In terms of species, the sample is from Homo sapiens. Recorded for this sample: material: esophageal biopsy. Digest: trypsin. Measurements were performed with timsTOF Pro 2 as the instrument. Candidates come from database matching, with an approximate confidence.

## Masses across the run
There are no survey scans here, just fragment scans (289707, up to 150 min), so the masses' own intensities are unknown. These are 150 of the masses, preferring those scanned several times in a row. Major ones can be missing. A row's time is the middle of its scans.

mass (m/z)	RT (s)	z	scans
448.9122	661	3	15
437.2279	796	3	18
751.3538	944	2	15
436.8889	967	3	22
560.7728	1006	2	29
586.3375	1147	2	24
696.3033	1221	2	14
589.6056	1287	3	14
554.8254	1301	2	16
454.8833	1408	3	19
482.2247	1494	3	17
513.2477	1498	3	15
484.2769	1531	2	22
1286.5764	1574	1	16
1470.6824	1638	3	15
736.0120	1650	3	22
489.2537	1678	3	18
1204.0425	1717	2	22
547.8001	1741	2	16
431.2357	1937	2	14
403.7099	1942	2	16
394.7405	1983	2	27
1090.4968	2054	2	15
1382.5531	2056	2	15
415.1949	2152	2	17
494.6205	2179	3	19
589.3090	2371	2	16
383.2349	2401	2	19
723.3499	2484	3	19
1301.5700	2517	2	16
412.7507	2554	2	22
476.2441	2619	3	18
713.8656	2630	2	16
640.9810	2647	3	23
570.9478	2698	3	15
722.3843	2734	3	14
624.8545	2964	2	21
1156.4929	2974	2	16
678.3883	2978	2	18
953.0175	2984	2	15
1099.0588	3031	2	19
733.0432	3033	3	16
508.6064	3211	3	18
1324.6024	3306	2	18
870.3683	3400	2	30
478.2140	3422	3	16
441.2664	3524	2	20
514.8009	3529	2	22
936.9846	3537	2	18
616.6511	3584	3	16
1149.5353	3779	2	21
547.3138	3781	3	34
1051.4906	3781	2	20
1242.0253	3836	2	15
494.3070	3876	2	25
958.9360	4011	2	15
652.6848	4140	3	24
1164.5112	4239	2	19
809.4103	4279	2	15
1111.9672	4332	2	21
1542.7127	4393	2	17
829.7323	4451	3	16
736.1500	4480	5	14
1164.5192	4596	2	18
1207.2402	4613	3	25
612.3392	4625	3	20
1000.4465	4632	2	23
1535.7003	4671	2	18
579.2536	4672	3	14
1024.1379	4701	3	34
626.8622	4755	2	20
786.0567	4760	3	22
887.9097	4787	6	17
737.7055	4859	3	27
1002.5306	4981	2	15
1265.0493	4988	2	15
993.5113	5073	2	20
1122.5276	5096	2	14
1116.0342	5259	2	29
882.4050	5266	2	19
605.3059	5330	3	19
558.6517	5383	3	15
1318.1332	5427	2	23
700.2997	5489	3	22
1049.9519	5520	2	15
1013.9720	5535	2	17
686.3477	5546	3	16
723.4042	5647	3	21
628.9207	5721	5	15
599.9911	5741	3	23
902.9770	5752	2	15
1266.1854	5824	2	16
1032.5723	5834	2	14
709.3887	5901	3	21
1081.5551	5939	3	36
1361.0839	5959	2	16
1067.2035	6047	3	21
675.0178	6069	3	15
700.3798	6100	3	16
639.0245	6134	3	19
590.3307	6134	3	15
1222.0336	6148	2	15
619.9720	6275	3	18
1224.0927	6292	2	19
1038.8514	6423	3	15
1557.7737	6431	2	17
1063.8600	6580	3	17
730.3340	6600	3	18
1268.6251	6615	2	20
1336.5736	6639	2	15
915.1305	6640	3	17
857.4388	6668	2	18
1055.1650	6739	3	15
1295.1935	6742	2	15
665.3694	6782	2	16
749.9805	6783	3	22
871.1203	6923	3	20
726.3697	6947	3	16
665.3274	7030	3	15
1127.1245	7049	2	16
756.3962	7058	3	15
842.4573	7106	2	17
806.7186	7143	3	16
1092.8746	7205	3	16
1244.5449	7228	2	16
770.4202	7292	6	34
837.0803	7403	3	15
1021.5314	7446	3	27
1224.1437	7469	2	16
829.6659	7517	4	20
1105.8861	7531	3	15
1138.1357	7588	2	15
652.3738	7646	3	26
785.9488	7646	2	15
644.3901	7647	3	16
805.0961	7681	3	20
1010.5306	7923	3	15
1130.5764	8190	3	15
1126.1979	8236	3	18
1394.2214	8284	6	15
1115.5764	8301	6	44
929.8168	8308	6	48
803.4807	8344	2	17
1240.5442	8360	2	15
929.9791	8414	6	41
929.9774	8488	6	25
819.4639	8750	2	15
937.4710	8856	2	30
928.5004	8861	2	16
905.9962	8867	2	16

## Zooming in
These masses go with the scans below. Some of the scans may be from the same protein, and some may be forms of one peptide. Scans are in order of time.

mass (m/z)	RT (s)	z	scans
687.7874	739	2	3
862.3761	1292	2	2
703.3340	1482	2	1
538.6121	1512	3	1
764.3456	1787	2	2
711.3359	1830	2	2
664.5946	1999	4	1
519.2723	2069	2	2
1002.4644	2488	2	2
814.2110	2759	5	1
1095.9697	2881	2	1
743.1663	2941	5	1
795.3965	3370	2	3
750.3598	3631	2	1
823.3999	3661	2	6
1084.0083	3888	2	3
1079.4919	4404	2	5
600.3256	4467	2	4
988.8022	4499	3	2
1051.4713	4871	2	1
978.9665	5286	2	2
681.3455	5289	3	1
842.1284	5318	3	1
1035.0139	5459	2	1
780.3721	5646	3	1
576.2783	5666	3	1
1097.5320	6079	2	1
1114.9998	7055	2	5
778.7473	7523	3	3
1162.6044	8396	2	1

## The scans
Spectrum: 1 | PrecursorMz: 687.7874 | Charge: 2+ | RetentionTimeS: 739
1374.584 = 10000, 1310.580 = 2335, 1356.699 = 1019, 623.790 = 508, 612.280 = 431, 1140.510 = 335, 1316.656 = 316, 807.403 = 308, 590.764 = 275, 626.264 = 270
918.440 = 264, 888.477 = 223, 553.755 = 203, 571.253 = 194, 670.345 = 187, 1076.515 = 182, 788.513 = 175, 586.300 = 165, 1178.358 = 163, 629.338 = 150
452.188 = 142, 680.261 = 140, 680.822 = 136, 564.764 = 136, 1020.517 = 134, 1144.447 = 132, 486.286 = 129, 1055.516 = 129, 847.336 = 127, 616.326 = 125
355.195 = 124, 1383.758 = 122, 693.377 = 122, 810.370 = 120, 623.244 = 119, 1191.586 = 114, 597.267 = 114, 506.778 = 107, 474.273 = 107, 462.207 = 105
Proposed sequence: SM(ox)GM(ox)EDAFNKGR 0.90
Source protein: Plasminogen activator inhibitor 2 (SERPINB2, P05120)
Fragment ions: 474.273 = y4, 807.403 = y7 +DAF, 1140.510 = y10 +GM(ox)E, 918.440 = y8-H2O, 1076.515 = y10-CH4SO, 1374.584 = prec

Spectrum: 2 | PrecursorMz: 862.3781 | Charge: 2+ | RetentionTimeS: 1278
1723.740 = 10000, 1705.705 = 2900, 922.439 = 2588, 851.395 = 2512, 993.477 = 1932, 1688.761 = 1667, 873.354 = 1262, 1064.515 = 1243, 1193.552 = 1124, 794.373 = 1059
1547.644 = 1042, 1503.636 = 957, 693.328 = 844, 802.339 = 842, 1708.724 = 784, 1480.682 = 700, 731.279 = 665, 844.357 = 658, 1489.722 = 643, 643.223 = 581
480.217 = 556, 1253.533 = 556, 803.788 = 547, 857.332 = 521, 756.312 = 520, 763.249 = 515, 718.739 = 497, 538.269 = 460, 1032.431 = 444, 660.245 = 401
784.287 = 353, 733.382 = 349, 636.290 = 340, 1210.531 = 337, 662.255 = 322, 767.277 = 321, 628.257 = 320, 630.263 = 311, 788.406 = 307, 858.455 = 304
Proposed sequence: NEEGTEAAAGTGGVM(ox)TGR 0.99
Source protein: Plasminogen activator inhibitor 2 (SERPINB2, P05120)
Fragment ions: 480.217 = y4, 693.328 = y7 +GGV, 794.373 = y8 +T, 851.395 = y9 +G, 922.439 = y10 +A, 993.477 = y11 +A, 1064.515 = y12 +A, 1193.552 = y13 +E, 1480.682 = y16 +EGT, 660.245 = b6, 731.279 = b7 +A, 873.354 = b9 +AA, 643.223 = b6-NH3, 1723.740 = prec

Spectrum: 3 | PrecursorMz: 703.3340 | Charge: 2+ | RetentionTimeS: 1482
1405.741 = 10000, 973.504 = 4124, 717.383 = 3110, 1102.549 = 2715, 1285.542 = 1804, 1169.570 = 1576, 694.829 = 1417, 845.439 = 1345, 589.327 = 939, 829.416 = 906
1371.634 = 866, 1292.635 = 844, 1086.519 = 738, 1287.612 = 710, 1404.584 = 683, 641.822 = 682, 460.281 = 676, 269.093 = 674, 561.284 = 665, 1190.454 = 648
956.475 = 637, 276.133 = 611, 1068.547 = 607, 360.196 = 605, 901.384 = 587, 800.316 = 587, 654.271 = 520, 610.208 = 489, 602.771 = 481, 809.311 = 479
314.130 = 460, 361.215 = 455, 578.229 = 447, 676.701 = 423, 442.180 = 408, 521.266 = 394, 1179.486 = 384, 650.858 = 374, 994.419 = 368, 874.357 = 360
Proposed sequence: TW(ox)EQQQEVVSR 0.75 / other 0.25
Source protein: Drebrin-like protein (DBNL, Q9UJU6), if the peptide is right
Fragment ions: 361.215 = y3 +VSR, 460.281 = y4 +V, 589.327 = y5 +E, 717.383 = y6 +Q, 845.439 = y7 +Q, 973.504 = y8 +Q, 1102.549 = y9 +E, 956.475 = y8-NH3, 1287.612 = y10-NH3, 800.316 = b6-NH3, 276.133 = a2, 694.829 = prec-NH3^2+

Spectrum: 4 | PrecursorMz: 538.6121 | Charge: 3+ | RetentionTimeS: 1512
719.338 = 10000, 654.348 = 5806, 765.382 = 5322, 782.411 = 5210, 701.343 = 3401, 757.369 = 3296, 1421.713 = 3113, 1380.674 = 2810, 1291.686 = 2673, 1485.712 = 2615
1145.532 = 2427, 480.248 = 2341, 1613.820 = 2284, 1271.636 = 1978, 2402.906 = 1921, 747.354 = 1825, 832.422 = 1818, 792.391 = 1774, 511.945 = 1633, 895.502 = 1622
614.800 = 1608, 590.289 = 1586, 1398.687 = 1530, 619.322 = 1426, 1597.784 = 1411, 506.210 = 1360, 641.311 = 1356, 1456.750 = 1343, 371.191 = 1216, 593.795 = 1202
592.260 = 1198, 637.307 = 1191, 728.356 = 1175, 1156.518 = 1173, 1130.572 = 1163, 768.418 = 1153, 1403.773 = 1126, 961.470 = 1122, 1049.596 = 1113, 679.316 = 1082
Proposed sequence: KVM(ox)SQEIQEQLHK 0.90
Source protein: Cytoplasmic dynein 1 heavy chain 1 (DYNC1H1, Q14204)
Fragment ions: 654.348 = y5, 782.411 = y6 +Q, 895.502 = y7 +I, 1485.712 = y12, 590.289 = b5, 719.338 = b6 +E, 832.422 = b7 +I, 765.382 = y6-NH3, 768.418 = b7-CH4SO, 1613.820 = prec, 371.191 = internal QEI

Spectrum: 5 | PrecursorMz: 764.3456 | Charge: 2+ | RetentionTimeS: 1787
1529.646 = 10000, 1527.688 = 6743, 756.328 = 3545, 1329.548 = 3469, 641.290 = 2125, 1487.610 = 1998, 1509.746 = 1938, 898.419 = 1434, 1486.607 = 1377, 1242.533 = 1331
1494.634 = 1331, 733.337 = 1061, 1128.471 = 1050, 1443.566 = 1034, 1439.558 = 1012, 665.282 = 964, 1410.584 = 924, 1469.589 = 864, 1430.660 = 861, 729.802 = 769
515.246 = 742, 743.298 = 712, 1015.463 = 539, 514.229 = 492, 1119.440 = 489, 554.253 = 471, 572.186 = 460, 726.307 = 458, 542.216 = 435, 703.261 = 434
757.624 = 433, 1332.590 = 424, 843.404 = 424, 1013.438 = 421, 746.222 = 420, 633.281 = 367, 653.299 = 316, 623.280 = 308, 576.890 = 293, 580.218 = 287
Proposed sequence: VVSNDDGSISYESR 0.99
Source protein: Protein strawberry notch homolog 1 (SBNO1, A3KN83)
Fragment ions: 554.253 = y4, 641.290 = y5 +S, 898.419 = y8 +GSI, 1013.438 = y9 +D, 1128.471 = y10 +D, 1242.533 = y11 +N, 1329.548 = y12 +S, 665.282 = y12^2+, 515.246 = b5, 623.280 = y5-H2O, 1410.584 = y13-H2O, 756.328 = b8-H2O, 1527.688 = prec

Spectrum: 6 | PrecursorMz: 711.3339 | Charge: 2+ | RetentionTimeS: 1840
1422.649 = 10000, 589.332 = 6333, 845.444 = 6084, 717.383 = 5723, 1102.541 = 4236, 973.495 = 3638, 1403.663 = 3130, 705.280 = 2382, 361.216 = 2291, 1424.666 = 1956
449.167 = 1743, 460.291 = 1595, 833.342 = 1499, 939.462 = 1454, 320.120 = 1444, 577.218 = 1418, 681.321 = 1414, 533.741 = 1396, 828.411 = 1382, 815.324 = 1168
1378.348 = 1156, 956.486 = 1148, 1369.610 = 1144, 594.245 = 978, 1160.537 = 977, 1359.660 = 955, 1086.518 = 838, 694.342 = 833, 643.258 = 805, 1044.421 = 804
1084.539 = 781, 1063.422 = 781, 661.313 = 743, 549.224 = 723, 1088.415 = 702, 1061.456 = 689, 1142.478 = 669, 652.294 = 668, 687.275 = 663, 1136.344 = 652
Proposed sequence: TW(diox)EQQQEVVSR 0.90
Source protein: Drebrin-like protein (DBNL, Q9UJU6)
Fragment ions: 361.216 = y3 +VSR, 460.291 = y4 +V, 589.332 = y5 +E, 717.383 = y6 +Q, 845.444 = y7 +Q, 973.495 = y8 +Q, 1102.541 = y9 +E, 320.120 = b2 +TW(diox), 449.167 = b3 +E, 577.218 = b4 +Q, 705.280 = b5 +Q, 833.342 = b6 +Q, 1061.456 = b8 +EV, 1160.537 = b9 +V, 828.411 = y7-NH3, 956.486 = y8-NH3, 1084.539 = y9-H2O, 652.294 = y10-NH3^2+, 687.275 = b5-H2O, 815.324 = b6-H2O, 1044.421 = b8-NH3, 549.224 = a4

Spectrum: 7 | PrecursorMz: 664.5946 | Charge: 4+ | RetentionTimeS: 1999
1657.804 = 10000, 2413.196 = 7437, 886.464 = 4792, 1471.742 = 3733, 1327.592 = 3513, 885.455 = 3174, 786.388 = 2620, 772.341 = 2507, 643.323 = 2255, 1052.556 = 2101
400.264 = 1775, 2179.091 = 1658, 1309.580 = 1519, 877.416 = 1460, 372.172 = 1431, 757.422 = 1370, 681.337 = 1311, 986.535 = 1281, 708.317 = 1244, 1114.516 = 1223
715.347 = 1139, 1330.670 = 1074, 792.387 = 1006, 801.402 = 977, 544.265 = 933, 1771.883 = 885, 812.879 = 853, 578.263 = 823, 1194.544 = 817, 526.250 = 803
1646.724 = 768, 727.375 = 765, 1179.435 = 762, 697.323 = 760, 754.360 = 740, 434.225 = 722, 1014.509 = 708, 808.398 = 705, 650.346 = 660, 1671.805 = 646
Proposed sequence: IEPHHTAVLGEGDSVQVENKDPKR 0.90
Source protein: Pirin (PIR, O00625)
Fragment ions: 400.264 = y3 +PKR, 757.422 = y6 +NKD, 886.464 = y7 +E, 650.346 = y11^2+, 1471.742 = y13 +GD, 1657.804 = y15 +GE, 681.337 = y19^3+, 2179.091 = y20 +H, 2413.196 = y22 +PH, 715.347 = b6, 786.388 = b7 +A, 885.455 = b8 +V, 727.375 = y13-H2O^2+, 792.387 = y14-NH3^2+, 877.416 = y16-NH3^2+, 697.323 = b6-H2O, 434.225 = b8-H2O^2+, 372.172 = internal PHH, 643.323 = internal PHHTAV

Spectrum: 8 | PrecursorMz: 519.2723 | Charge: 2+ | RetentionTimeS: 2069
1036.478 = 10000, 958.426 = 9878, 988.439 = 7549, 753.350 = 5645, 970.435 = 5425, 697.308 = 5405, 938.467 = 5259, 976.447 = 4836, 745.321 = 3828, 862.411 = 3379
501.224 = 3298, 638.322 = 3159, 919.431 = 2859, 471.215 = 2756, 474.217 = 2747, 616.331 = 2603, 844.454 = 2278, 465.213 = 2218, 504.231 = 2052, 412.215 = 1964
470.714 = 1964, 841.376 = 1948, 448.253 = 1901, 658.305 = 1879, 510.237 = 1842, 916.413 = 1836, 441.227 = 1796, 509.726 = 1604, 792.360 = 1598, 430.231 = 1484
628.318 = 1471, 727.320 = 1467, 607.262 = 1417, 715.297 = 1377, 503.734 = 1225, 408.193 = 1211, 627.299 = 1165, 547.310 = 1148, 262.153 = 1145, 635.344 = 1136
Proposed sequence: VGKDSFWAK 0.90
Source protein: Drebrin-like protein (DBNL, Q9UJU6)
Fragment ions: 638.322 = y5, 753.350 = y6 +D, 441.227 = y7^2+ +K, 938.467 = y8 +G

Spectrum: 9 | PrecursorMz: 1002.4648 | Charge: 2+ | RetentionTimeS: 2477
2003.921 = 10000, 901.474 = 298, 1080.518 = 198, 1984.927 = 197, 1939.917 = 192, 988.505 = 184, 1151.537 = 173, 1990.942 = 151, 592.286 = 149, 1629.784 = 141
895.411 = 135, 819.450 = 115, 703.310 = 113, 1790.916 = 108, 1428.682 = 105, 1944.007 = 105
Proposed sequence: GKEDEGEEAASPM(ox)LQIQR 0.60 / other 0.40
Source protein: Cytoplasmic dynein 1 heavy chain 1 (DYNC1H1, Q14204), if the peptide is right
Fragment ions: 988.505 = y8, 1428.682 = y13-NH3, 2003.921 = prec

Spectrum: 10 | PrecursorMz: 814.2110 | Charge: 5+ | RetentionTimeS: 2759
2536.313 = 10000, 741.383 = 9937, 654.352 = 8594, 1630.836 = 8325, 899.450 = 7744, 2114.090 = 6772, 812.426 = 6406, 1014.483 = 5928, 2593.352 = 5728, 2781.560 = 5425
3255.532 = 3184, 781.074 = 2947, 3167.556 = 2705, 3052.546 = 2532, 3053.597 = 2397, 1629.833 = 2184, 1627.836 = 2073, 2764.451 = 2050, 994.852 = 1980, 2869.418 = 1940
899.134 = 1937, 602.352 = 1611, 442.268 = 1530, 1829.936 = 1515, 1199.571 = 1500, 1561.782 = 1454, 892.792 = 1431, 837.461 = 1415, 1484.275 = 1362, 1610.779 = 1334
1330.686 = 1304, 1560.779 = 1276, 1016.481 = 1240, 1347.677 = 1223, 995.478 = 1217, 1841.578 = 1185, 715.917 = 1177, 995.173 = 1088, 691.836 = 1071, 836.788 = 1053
Proposed sequence: GAGR(me)GRPQAKPIPEAEEAQRPEPVGTSSNADSASPDLGPR 0.15 / GAGRGR(me)PQAKPIPEAEEAQRPEPVGTSSNADSASPDLGPR 0.15 / GAGRGRPQAK(me)PIPEAEEAQRPEPVGTSSNADSASPDLGPR 0.05 / other 0.65
Source protein: Epidermal growth factor receptor kinase substrate 8-like protein 1 (EPS8L1, Q8TE68), if the peptide is right
Fragment ions (first sequence): 442.268 = y4, 654.352 = y6 +PD, 741.383 = y7 +S, 812.426 = y8 +A, 899.450 = y9 +S, 1014.483 = y10 +D, 1199.571 = y12 +NA, 602.352 = b12^2+, 1829.936 = b18, 2114.090 = b20 +QR, 2536.313 = b24, 2593.352 = b25 +G, 1347.677 = b26^2+ +T, 994.852 = b29^3+ +SSN, 3053.597 = b30 +A, 3255.532 = y32-H2O, 2764.451 = b27-NH3

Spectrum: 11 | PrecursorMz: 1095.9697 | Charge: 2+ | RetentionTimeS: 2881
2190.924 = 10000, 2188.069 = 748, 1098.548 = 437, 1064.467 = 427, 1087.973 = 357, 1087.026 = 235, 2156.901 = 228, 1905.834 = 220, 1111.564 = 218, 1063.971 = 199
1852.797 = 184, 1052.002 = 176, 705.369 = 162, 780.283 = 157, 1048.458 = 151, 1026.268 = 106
Proposed sequence: M(ox)QM(ox)LEDEDDLAYAETEKK 0.60 / other 0.40
Source protein: Cytoplasmic dynein 1 heavy chain 1 (DYNC1H1, Q14204), if the peptide is right
Fragment ions: 705.369 = y6, 780.283 = b6, 1063.971 = prec-CH4SO^2+, 1064.467 = prec-CH4SO^2+ iso1

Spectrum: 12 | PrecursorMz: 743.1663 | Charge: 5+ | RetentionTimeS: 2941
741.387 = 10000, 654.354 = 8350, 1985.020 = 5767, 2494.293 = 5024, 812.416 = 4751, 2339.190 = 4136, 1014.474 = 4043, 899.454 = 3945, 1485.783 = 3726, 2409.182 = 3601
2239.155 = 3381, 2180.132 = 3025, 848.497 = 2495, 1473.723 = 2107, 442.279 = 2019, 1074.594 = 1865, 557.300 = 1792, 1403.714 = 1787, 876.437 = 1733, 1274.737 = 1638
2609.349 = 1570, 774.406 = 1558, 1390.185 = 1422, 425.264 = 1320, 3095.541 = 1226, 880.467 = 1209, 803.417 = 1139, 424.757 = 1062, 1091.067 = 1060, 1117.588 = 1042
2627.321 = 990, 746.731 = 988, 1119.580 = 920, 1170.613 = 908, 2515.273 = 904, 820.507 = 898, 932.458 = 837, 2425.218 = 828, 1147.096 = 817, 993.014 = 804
Proposed sequence: GRPQAKPIPEAEEAQRPEPVGTSSNADSASPDLGPR 0.90
Source protein: Epidermal growth factor receptor kinase substrate 8-like protein 1 (EPS8L1, Q8TE68)
Fragment ions: 442.279 = y4, 557.300 = y5 +D, 654.354 = y6 +P, 741.387 = y7 +S, 812.416 = y8 +A, 899.454 = y9 +S, 1014.474 = y10 +D, 848.497 = b8, 424.757 = b8^2+, 1074.594 = b10 +PE, 1403.714 = b13 +AEE, 1985.020 = b18, 993.014 = b18^2+, 1091.067 = b20^2+ +PV, 1119.580 = b21^2+ +G, 746.731 = b21^3+, 2339.190 = b22 +T, 2627.321 = b25 +SSN, 876.437 = b25^3+, 2409.182 = b23-NH3, 2609.349 = b25-H2O, 820.507 = a8

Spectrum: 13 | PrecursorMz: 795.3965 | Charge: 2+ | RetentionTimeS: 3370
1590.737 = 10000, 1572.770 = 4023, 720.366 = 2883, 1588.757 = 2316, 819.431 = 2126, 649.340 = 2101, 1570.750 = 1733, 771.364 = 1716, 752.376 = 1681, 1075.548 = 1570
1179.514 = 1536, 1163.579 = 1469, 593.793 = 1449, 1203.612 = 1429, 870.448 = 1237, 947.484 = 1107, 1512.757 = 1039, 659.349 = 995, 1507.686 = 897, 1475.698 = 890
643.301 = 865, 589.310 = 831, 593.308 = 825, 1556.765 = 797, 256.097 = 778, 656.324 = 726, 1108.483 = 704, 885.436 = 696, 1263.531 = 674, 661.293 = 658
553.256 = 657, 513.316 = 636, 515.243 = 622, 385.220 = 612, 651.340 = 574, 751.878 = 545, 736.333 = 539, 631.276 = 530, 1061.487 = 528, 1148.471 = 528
Proposed sequence: DSAIQQQVANLQM(ox)K 0.90
Source protein: Cytoplasmic dynein 1 heavy chain 1 (DYNC1H1, Q14204)
Fragment ions: 649.340 = y5, 720.366 = y6 +A, 819.431 = y7 +V, 947.484 = y8 +Q, 1075.548 = y9 +Q, 1203.612 = y10 +Q, 515.243 = b5, 643.301 = b6 +Q, 771.364 = b7 +Q, 870.448 = b8 +V, 593.793 = y10-NH3^2+, 256.097 = b3-H2O

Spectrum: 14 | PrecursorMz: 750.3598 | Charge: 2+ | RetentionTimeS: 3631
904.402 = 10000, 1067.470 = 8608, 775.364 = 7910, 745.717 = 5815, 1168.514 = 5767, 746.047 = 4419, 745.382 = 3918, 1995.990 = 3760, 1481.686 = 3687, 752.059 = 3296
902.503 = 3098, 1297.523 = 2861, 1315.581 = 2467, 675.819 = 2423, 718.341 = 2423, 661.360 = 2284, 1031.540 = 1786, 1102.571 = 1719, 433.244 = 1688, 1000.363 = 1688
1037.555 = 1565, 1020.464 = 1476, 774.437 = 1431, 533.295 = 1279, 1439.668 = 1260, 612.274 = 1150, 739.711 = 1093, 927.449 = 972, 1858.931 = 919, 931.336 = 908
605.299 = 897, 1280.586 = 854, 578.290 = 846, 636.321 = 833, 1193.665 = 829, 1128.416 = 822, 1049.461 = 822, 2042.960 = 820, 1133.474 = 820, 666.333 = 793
Proposed sequence: ALFTYEGNSNDIR 0.99
Source protein: Drebrin-like protein (DBNL, Q9UJU6)
Fragment ions: 718.341 = y6, 775.364 = y7 +G, 904.402 = y8 +E, 1067.470 = y9 +Y, 1168.514 = y10 +T, 1315.581 = y11 +F, 433.244 = b4, 1049.461 = y9-H2O, 578.290 = b5-H2O

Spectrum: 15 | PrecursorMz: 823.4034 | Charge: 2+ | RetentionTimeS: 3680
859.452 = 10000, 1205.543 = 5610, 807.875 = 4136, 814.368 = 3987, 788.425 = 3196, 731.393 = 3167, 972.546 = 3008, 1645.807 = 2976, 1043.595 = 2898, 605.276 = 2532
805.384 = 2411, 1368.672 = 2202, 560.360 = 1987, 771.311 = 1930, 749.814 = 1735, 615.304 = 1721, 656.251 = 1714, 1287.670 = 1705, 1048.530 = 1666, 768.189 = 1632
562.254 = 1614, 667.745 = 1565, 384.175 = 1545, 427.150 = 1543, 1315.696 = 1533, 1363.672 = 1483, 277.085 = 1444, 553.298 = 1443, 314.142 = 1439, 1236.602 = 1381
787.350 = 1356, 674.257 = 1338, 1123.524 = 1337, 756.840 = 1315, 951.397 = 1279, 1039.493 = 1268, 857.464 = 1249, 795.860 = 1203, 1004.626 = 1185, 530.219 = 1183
Proposed sequence: DSGAGGGTAIAGSVEAVAR 0.90
Source protein: Phospholysine phosphohistidine inorganic pyrophosphate phosphatase (LHPP, Q9H008)
Fragment ions: 731.393 = y7, 788.425 = y8 +G, 859.452 = y9 +A, 972.546 = y10 +I, 1043.595 = y11 +A, 1315.696 = y15, 787.350 = b10, 427.150 = b6-H2O, 656.251 = b9-H2O, 1645.807 = prec

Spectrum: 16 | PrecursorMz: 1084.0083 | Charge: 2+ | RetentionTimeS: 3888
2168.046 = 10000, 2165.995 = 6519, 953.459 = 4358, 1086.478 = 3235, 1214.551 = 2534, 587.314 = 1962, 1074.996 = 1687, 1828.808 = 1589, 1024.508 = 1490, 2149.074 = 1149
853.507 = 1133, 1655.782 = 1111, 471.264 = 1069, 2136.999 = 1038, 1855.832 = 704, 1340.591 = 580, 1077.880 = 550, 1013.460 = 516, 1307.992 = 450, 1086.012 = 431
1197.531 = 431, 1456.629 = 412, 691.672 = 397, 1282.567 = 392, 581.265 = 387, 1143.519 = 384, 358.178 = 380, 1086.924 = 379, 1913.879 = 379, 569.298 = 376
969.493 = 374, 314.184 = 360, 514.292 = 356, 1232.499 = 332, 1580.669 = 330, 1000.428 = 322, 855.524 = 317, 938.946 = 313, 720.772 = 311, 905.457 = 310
Proposed sequence: none found

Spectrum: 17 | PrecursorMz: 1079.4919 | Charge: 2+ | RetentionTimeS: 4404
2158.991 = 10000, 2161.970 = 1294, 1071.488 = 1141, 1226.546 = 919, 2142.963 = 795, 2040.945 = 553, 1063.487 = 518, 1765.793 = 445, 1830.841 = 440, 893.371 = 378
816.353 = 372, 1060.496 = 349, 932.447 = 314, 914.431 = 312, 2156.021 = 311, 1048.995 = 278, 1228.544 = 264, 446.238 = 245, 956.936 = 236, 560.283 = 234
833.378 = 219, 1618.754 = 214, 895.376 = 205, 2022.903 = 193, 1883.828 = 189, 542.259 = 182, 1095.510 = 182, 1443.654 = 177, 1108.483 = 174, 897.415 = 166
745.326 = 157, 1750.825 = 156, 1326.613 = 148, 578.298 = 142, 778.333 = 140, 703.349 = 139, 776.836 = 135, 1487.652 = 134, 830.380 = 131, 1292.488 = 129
Proposed sequence: ETFGVNNAVYGIDAM(ox)NPSSR 0.90
Source protein: Eukaryotic translation initiation factor 3 subunit J (EIF3J, O75822)
Fragment ions: 446.238 = y4, 560.283 = y5 +N, 893.371 = y8 +DAM(ox), 1063.487 = y10 +GI, 1226.546 = y11 +Y, 833.378 = b8, 932.447 = b9 +V, 1095.510 = b10 +Y, 816.353 = b8-NH3, 914.431 = b9-H2O

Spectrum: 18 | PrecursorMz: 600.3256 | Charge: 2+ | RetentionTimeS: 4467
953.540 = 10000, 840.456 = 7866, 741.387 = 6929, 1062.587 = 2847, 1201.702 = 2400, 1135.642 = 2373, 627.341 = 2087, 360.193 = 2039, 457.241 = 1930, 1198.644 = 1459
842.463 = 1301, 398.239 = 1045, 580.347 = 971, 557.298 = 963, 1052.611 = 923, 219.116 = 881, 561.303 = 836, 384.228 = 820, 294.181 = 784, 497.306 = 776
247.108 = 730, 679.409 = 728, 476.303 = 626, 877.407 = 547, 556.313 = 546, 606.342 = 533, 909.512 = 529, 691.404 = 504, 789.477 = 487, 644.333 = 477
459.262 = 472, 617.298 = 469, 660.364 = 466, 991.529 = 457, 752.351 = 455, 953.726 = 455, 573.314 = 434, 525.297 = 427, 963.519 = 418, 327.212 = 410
Proposed sequence: M(ox)VLVNAVYFK 0.99
Source protein: Plasminogen activator inhibitor 2 (SERPINB2, P05120) (or a close relative)
Fragment ions: 294.181 = y2 +FK, 457.241 = y3 +Y, 556.313 = y4 +V, 627.341 = y5 +A, 741.387 = y6 +N, 840.456 = y7 +V, 953.540 = y8 +L, 1052.611 = y9 +V, 247.108 = b2 +M(ox)V, 360.193 = b3 +L, 459.262 = b4 +V, 573.314 = b5 +N, 644.333 = b6 +A, 679.409 = b7-CH4SO, 219.116 = a2, 398.239 = internal LVNA

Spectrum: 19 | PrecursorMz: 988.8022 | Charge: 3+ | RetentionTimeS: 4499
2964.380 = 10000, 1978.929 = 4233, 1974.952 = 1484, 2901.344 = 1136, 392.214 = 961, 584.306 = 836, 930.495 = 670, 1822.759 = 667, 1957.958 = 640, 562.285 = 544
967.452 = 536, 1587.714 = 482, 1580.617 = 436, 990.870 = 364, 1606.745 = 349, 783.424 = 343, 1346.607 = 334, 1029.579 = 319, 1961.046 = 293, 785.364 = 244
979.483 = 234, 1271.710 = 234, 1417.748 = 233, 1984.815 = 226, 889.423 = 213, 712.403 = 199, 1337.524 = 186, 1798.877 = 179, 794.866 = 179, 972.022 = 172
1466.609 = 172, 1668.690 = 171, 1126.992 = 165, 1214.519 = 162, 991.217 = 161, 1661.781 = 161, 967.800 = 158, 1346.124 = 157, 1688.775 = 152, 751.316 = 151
Proposed sequence: AM(ox)EEM(ox)NGKDLEGENIEIVFAKPPDQK 0.90
Source protein: Heterogeneous nuclear ribonucleoprotein Q (SYNCRIP, O60506)
Fragment ions: 584.306 = y5, 712.403 = y6 +K, 783.424 = y7 +A, 392.214 = y7^2+, 930.495 = y8 +F, 1029.579 = y9 +V, 1271.710 = y11 +EI, 1337.524 = b12, 1580.617 = b14 +EN, 1822.759 = b16 +IE, 1126.992 = b20^2+, 2964.380 = prec

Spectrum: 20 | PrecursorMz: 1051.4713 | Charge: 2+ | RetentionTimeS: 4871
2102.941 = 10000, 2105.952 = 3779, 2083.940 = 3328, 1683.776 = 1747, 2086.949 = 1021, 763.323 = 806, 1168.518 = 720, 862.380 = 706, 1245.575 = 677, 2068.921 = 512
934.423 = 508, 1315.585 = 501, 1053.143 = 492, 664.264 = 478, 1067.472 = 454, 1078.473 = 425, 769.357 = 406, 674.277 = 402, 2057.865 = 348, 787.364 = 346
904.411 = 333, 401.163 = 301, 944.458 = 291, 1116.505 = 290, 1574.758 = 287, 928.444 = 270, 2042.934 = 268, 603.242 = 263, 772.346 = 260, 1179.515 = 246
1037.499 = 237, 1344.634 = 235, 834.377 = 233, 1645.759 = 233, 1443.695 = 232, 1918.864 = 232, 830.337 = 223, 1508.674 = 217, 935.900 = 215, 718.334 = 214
Proposed sequence: SPTDW(ox)ALFTYEGNSNDIR 0.40 / other 0.60
Source protein: Drebrin-like protein (DBNL, Q9UJU6), if the peptide is right
Fragment ions: 718.334 = y6, 904.411 = y8 +EG, 1067.472 = y9 +Y, 1168.518 = y10 +T, 1315.585 = y11 +F, 401.163 = b4, 603.242 = b5 +W(ox), 674.277 = b6 +A, 787.364 = b7 +L, 934.423 = b8 +F, 1683.776 = y14-H2O, 769.357 = b7-H2O

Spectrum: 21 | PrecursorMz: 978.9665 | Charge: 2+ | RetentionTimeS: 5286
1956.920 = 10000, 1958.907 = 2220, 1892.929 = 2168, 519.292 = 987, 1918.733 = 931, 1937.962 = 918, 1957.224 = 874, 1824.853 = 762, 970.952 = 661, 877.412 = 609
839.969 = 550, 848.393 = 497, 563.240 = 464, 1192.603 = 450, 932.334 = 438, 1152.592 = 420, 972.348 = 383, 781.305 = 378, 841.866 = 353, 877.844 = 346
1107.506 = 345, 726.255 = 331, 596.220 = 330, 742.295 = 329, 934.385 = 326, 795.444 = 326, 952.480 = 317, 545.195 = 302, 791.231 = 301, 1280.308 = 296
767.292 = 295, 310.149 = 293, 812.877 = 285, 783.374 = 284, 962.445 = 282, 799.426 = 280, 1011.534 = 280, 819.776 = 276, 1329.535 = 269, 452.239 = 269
Proposed sequence: DKM(ox)AEDEVEVYIPQFK 0.60 / other 0.40
Source protein: Plasminogen activator inhibitor 2 (SERPINB2, P05120), if the peptide is right
Fragment ions: 519.292 = y4, 795.444 = y6 +YI, 934.385 = b8, 848.393 = y14-H2O^2+, 1824.853 = y15-NH3, 1956.920 = prec

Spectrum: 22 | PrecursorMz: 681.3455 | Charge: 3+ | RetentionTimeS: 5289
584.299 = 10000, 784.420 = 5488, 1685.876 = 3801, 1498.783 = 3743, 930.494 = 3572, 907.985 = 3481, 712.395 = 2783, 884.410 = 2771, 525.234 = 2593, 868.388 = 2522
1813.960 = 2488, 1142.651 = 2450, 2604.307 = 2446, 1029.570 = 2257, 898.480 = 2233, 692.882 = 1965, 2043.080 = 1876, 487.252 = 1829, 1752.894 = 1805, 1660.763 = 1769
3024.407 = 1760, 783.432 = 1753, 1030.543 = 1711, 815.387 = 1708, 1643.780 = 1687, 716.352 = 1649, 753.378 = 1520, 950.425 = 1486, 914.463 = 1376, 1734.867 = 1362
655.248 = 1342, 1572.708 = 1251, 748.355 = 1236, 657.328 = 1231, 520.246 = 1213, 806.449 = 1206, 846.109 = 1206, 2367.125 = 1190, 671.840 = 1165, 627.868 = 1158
Relative to scan 19, the neutral mass is about 922.37 Da lighter. The peaks in common include scan 19's y5, y6, y7, y8 and y9.
Proposed sequence: DLEGENIEIVFAKPPDQK 0.99
Source protein: Heterogeneous nuclear ribonucleoprotein Q (SYNCRIP, O60506)
Fragment ions: 487.252 = y4, 584.299 = y5 +P, 712.395 = y6 +K, 783.432 = y7 +A, 930.494 = y8 +F, 1029.570 = y9 +V, 1142.651 = y10 +I, 692.882 = y12^2+ +IE, 1813.960 = y16

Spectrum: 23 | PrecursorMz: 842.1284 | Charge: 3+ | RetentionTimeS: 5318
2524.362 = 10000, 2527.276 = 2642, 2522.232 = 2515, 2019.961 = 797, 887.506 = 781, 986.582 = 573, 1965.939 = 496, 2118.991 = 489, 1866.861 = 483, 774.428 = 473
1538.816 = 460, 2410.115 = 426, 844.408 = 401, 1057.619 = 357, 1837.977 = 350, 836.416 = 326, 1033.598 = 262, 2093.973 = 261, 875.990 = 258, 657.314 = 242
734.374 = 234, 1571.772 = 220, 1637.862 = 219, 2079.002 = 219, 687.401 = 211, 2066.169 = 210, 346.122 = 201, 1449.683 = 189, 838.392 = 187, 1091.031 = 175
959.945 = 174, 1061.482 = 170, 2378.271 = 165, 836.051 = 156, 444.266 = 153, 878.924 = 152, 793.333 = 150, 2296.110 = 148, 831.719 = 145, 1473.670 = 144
Proposed sequence: SEEIPKPSKDGVTVAVISGEALGIK 0.90
Source protein: Pirin (PIR, O00625)
Fragment ions: 687.401 = y7, 774.428 = y8 +S, 887.506 = y9 +I, 444.266 = y9^2+, 986.582 = y10 +V, 1057.619 = y11 +A, 2066.169 = y21, 1033.598 = y21^2+, 346.122 = b3 +SEE, 734.374 = b14^2+, 1538.816 = b15 +A, 1637.862 = b16 +V, 875.990 = b17^2+ +I, 1837.977 = b18 +S, 2378.271 = b24, 2524.362 = prec

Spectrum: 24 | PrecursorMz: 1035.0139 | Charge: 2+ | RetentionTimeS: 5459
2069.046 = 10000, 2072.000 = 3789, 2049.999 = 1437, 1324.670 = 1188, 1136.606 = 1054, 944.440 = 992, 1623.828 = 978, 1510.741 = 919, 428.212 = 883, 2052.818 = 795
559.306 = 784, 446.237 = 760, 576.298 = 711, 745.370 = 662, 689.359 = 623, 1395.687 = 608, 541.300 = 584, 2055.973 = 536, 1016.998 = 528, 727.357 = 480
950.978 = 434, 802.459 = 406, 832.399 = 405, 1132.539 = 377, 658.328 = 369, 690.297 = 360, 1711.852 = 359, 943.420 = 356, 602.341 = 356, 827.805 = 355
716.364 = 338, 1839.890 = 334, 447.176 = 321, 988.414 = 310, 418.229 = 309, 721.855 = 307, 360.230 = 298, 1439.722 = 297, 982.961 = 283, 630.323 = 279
Proposed sequence: SLSSAIN(deam)ASTGNYLLESVNK 0.90
Source protein: Plasminogen activator inhibitor 2 (SERPINB2, P05120)
Fragment ions: 360.230 = y3 +VNK, 576.298 = y5 +ES, 802.459 = y7 +LL, 1136.606 = y10 +GNY, 1324.670 = y12 +ST, 1395.687 = y13 +A, 1510.741 = y14 +N(deam), 1623.828 = y15 +I, 559.306 = b6, 745.370 = b8 +N(deam)A, 832.399 = b9 +S, 689.359 = y13-H2O^2+, 428.212 = b5-H2O, 541.300 = b6-H2O, 727.357 = b8-H2O, 2069.046 = prec

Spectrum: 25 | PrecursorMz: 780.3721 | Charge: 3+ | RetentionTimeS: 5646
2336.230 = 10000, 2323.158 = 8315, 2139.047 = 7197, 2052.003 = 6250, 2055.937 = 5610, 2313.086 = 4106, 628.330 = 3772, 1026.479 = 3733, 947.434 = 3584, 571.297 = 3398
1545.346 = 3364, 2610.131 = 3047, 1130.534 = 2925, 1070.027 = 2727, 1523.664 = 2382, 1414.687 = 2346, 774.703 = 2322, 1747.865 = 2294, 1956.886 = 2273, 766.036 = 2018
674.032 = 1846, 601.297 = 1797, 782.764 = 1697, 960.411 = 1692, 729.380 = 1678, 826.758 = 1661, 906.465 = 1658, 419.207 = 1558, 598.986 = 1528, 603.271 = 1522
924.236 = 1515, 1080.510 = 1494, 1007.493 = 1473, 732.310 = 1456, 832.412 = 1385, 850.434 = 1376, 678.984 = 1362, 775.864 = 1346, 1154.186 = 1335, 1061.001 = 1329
Proposed sequence: SLSPVFNHTM(ox)VYDGFGPADLR 0.60 / other 0.40
Source protein: Synaptotagmin-like protein 1 (SYTL1, Q8IYJ3), if the peptide is right
Fragment ions: 628.330 = y6, 2052.003 = y18, 1130.534 = b10, 1026.479 = b19^2+, 1061.001 = y19-H2O^2+, 774.703 = prec-NH3^3+

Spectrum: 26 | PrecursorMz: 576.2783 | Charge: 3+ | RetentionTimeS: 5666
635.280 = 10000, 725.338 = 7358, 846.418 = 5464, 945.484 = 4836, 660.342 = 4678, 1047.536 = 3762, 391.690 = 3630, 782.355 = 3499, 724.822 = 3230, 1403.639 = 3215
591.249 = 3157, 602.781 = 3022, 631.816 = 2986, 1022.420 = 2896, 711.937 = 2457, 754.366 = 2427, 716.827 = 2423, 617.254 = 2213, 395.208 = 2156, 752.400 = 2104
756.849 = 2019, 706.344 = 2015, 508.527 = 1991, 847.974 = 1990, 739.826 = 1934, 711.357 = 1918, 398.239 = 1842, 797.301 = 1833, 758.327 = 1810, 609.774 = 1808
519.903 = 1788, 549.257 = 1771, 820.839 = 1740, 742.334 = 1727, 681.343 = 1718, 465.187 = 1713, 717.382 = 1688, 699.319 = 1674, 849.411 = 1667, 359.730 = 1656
Proposed sequence: TGHGGPQFVADHPFLF 0.85 / other 0.15
Source protein: Plasminogen activator inhibitor 2 (SERPINB2, P05120)
Fragment ions: 660.342 = y5, 846.418 = y7 +AD, 945.484 = y8 +V, 635.280 = b7, 782.355 = b8 +F, 391.690 = b8^2+, 602.781 = b12^2+, 754.366 = a8

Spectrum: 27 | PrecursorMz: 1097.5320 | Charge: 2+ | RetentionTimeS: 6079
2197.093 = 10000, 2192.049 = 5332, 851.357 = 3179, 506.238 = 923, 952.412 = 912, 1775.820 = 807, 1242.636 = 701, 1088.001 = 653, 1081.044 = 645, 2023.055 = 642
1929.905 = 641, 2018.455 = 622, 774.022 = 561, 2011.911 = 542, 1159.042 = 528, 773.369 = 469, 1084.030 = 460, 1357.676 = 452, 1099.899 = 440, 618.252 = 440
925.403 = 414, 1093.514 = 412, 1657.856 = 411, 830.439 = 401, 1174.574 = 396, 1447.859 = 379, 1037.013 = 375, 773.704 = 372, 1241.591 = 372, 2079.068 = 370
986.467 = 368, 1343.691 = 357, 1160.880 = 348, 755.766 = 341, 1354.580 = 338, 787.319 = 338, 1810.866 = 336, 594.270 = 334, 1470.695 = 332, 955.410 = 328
Proposed sequence: VLQFNEVGANAVTPM(ox)TPENF 0.50 / other 0.50
Source protein: Plasminogen activator inhibitor 2 (SERPINB2, P05120), if the peptide is right
Fragment ions: 851.357 = y7, 952.412 = y8 +T, 830.439 = b7, 1242.636 = b12, 1343.691 = b13 +T

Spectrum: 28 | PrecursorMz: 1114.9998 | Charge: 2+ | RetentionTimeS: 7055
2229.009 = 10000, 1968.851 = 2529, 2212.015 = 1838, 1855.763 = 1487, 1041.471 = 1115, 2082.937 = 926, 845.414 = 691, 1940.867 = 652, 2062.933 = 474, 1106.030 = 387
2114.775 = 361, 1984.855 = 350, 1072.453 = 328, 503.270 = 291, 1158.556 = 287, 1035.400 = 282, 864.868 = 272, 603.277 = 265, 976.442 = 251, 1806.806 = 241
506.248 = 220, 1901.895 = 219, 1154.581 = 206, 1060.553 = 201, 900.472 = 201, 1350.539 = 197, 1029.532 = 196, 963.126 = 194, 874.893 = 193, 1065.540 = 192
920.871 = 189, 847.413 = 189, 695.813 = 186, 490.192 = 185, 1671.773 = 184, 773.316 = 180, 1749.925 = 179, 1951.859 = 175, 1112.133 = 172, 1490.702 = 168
Proposed sequence: GYGPDGHFGM(ox)FPANYVELIE 0.90
Source protein: Drebrin-like protein (DBNL, Q9UJU6)
Fragment ions: 503.270 = y4, 1951.859 = y17, 976.442 = y17^2+, 490.192 = b5, 1035.400 = b10, 1350.539 = b13 +FPA, 1855.763 = b17, 1968.851 = b18 +L, 1041.471 = b19^2+ +I, 1029.532 = y9-H2O, 1940.867 = a18

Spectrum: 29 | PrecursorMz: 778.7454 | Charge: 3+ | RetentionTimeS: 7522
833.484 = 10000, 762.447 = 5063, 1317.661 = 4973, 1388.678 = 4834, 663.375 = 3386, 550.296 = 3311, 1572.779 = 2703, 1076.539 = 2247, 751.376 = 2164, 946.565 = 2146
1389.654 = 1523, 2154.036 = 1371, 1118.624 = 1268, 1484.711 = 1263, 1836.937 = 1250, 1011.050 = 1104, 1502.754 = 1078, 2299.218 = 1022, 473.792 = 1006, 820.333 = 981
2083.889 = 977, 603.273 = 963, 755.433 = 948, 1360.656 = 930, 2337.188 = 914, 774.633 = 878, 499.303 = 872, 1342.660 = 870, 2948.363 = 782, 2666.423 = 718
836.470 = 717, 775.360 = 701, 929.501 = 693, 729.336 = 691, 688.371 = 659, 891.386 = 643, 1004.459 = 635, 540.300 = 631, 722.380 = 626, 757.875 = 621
Proposed sequence: AIEALKEFNEDGALAVLQQFK 0.90
Source protein: Heterogeneous nuclear ribonucleoprotein Q (SYNCRIP, O60506)
Fragment ions: 550.296 = y4, 663.375 = y5 +L, 762.447 = y6 +V, 833.484 = y7 +A, 946.565 = y8 +L, 473.792 = y8^2+, 1836.937 = y16, 1011.050 = y18^2+ +AL, 755.433 = b7, 1388.678 = b13, 751.376 = b14^2+ +L, 1572.779 = b15 +A, 1484.711 = b14-NH3

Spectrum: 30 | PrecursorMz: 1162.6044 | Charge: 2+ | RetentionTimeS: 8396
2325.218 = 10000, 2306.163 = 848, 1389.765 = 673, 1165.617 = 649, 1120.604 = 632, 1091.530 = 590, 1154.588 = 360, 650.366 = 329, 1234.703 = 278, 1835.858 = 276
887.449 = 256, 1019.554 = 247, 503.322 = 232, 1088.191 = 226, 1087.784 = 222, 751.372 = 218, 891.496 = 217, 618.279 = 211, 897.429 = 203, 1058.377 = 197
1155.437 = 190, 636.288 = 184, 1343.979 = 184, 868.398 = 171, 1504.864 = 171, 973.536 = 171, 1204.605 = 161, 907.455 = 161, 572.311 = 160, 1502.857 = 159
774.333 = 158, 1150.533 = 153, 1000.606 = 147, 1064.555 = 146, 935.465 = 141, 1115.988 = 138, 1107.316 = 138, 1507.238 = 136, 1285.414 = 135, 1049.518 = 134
Proposed sequence: GFSSGTVDALGVLTGAQLFSLQK(fo) 0.35 / other 0.65
Source protein: Epidermal growth factor receptor kinase substrate 8-like protein 1 (EPS8L1, Q8TE68), if the peptide is right
Fragment ions: 891.496 = y7, 1019.554 = y9 +GA, 1120.604 = y10 +T, 1389.765 = y13 +GVL, 1502.857 = y14 +L, 973.536 = y19^2+, 636.288 = b7, 935.465 = b10 +DAL, 1091.530 = b12 +GV, 1204.605 = b13 +L, 618.279 = b7-H2O, 907.455 = a10

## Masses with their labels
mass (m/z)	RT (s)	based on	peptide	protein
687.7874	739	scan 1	SM(ox)GM(ox)EDAFNKGR	SERPINB2
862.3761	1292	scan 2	NEEGTEAAAGTGGVM(ox)TGR	SERPINB2
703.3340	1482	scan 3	TW(ox)EQQQEVVSR (uncertain)	DBNL, if the peptide is right
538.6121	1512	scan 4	KVM(ox)SQEIQEQLHK	DYNC1H1
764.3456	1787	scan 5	VVSNDDGSISYESR	SBNO1
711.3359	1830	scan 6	TW(diox)EQQQEVVSR	DBNL
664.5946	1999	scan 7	IEPHHTAVLGEGDSVQVENKDPKR	PIR
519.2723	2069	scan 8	VGKDSFWAK	DBNL
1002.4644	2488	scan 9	GKEDEGEEAASPM(ox)LQIQR (uncertain)	DYNC1H1, if the peptide is right
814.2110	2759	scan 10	GAGR(me)GRPQAKPIPEAEEAQRPEPVGTSSNADSASPDLGPR (only a guess)	EPS8L1, if the peptide is right
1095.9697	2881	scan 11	M(ox)QM(ox)LEDEDDLAYAETEKK (uncertain)	DYNC1H1, if the peptide is right
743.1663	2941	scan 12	GRPQAKPIPEAEEAQRPEPVGTSSNADSASPDLGPR	EPS8L1
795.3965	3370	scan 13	DSAIQQQVANLQM(ox)K	DYNC1H1
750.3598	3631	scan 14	ALFTYEGNSNDIR	DBNL
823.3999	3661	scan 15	DSGAGGGTAIAGSVEAVAR	LHPP
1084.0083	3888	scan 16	unknown	-
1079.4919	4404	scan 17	ETFGVNNAVYGIDAM(ox)NPSSR	EIF3J
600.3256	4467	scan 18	M(ox)VLVNAVYFK	SERPINB2 (or a close relative)
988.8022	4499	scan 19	AM(ox)EEM(ox)NGKDLEGENIEIVFAKPPDQK	SYNCRIP
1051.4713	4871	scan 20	SPTDW(ox)ALFTYEGNSNDIR (only a guess)	DBNL, if the peptide is right
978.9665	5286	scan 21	DKM(ox)AEDEVEVYIPQFK (uncertain)	SERPINB2, if the peptide is right
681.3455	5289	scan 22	DLEGENIEIVFAKPPDQK	SYNCRIP
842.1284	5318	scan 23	SEEIPKPSKDGVTVAVISGEALGIK	PIR
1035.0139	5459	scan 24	SLSSAIN(deam)ASTGNYLLESVNK	SERPINB2
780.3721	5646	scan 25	SLSPVFNHTM(ox)VYDGFGPADLR (uncertain)	SYTL1, if the peptide is right
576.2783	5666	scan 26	TGHGGPQFVADHPFLF	SERPINB2
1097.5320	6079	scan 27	VLQFNEVGANAVTPM(ox)TPENF (uncertain)	SERPINB2, if the peptide is right
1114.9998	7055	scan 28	GYGPDGHFGM(ox)FPANYVELIE	DBNL
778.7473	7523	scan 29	AIEALKEFNEDGALAVLQQFK	SYNCRIP
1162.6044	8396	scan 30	GFSSGTVDALGVLTGAQLFSLQK(fo) (only a guess)	EPS8L1, if the peptide is right

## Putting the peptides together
- Scans 1, 2, 18, 24 and 26: 5 peptides of Plasminogen activator inhibitor 2 (SERPINB2, P05120). These scans cover residues 109-128, 196-205, 326-337 and 363-396 of its 415 residues. 1 of the peptides could also come from a close relative. Scans 21 and 27 may belong here too.
- Scans 4 and 13: 2 peptides of Cytoplasmic dynein 1 heavy chain 1 (DYNC1H1, Q14204). These scans cover residues 1229-1242 and 3254-3266 of its 4646 residues. Scans 9 and 11 may belong here too.
- Scans 6, 8, 14 and 28: 4 peptides of Drebrin-like protein (DBNL, Q9UJU6). These scans cover residues 29-41, 174-182, 236-246 and 411-430 of its 430 residues. Scans 3 and 20 may belong here too.
- Scans 7 and 23: 2 peptides of Pirin (PIR, O00625). These scans cover residues 136-160 and 212-235 of its 290 residues.
- Scans 19, 22 and 29: 3 peptides of Heterogeneous nuclear ribonucleoprotein Q (SYNCRIP, O60506). These scans cover residues 61-81 and 387-412 of its 623 residues.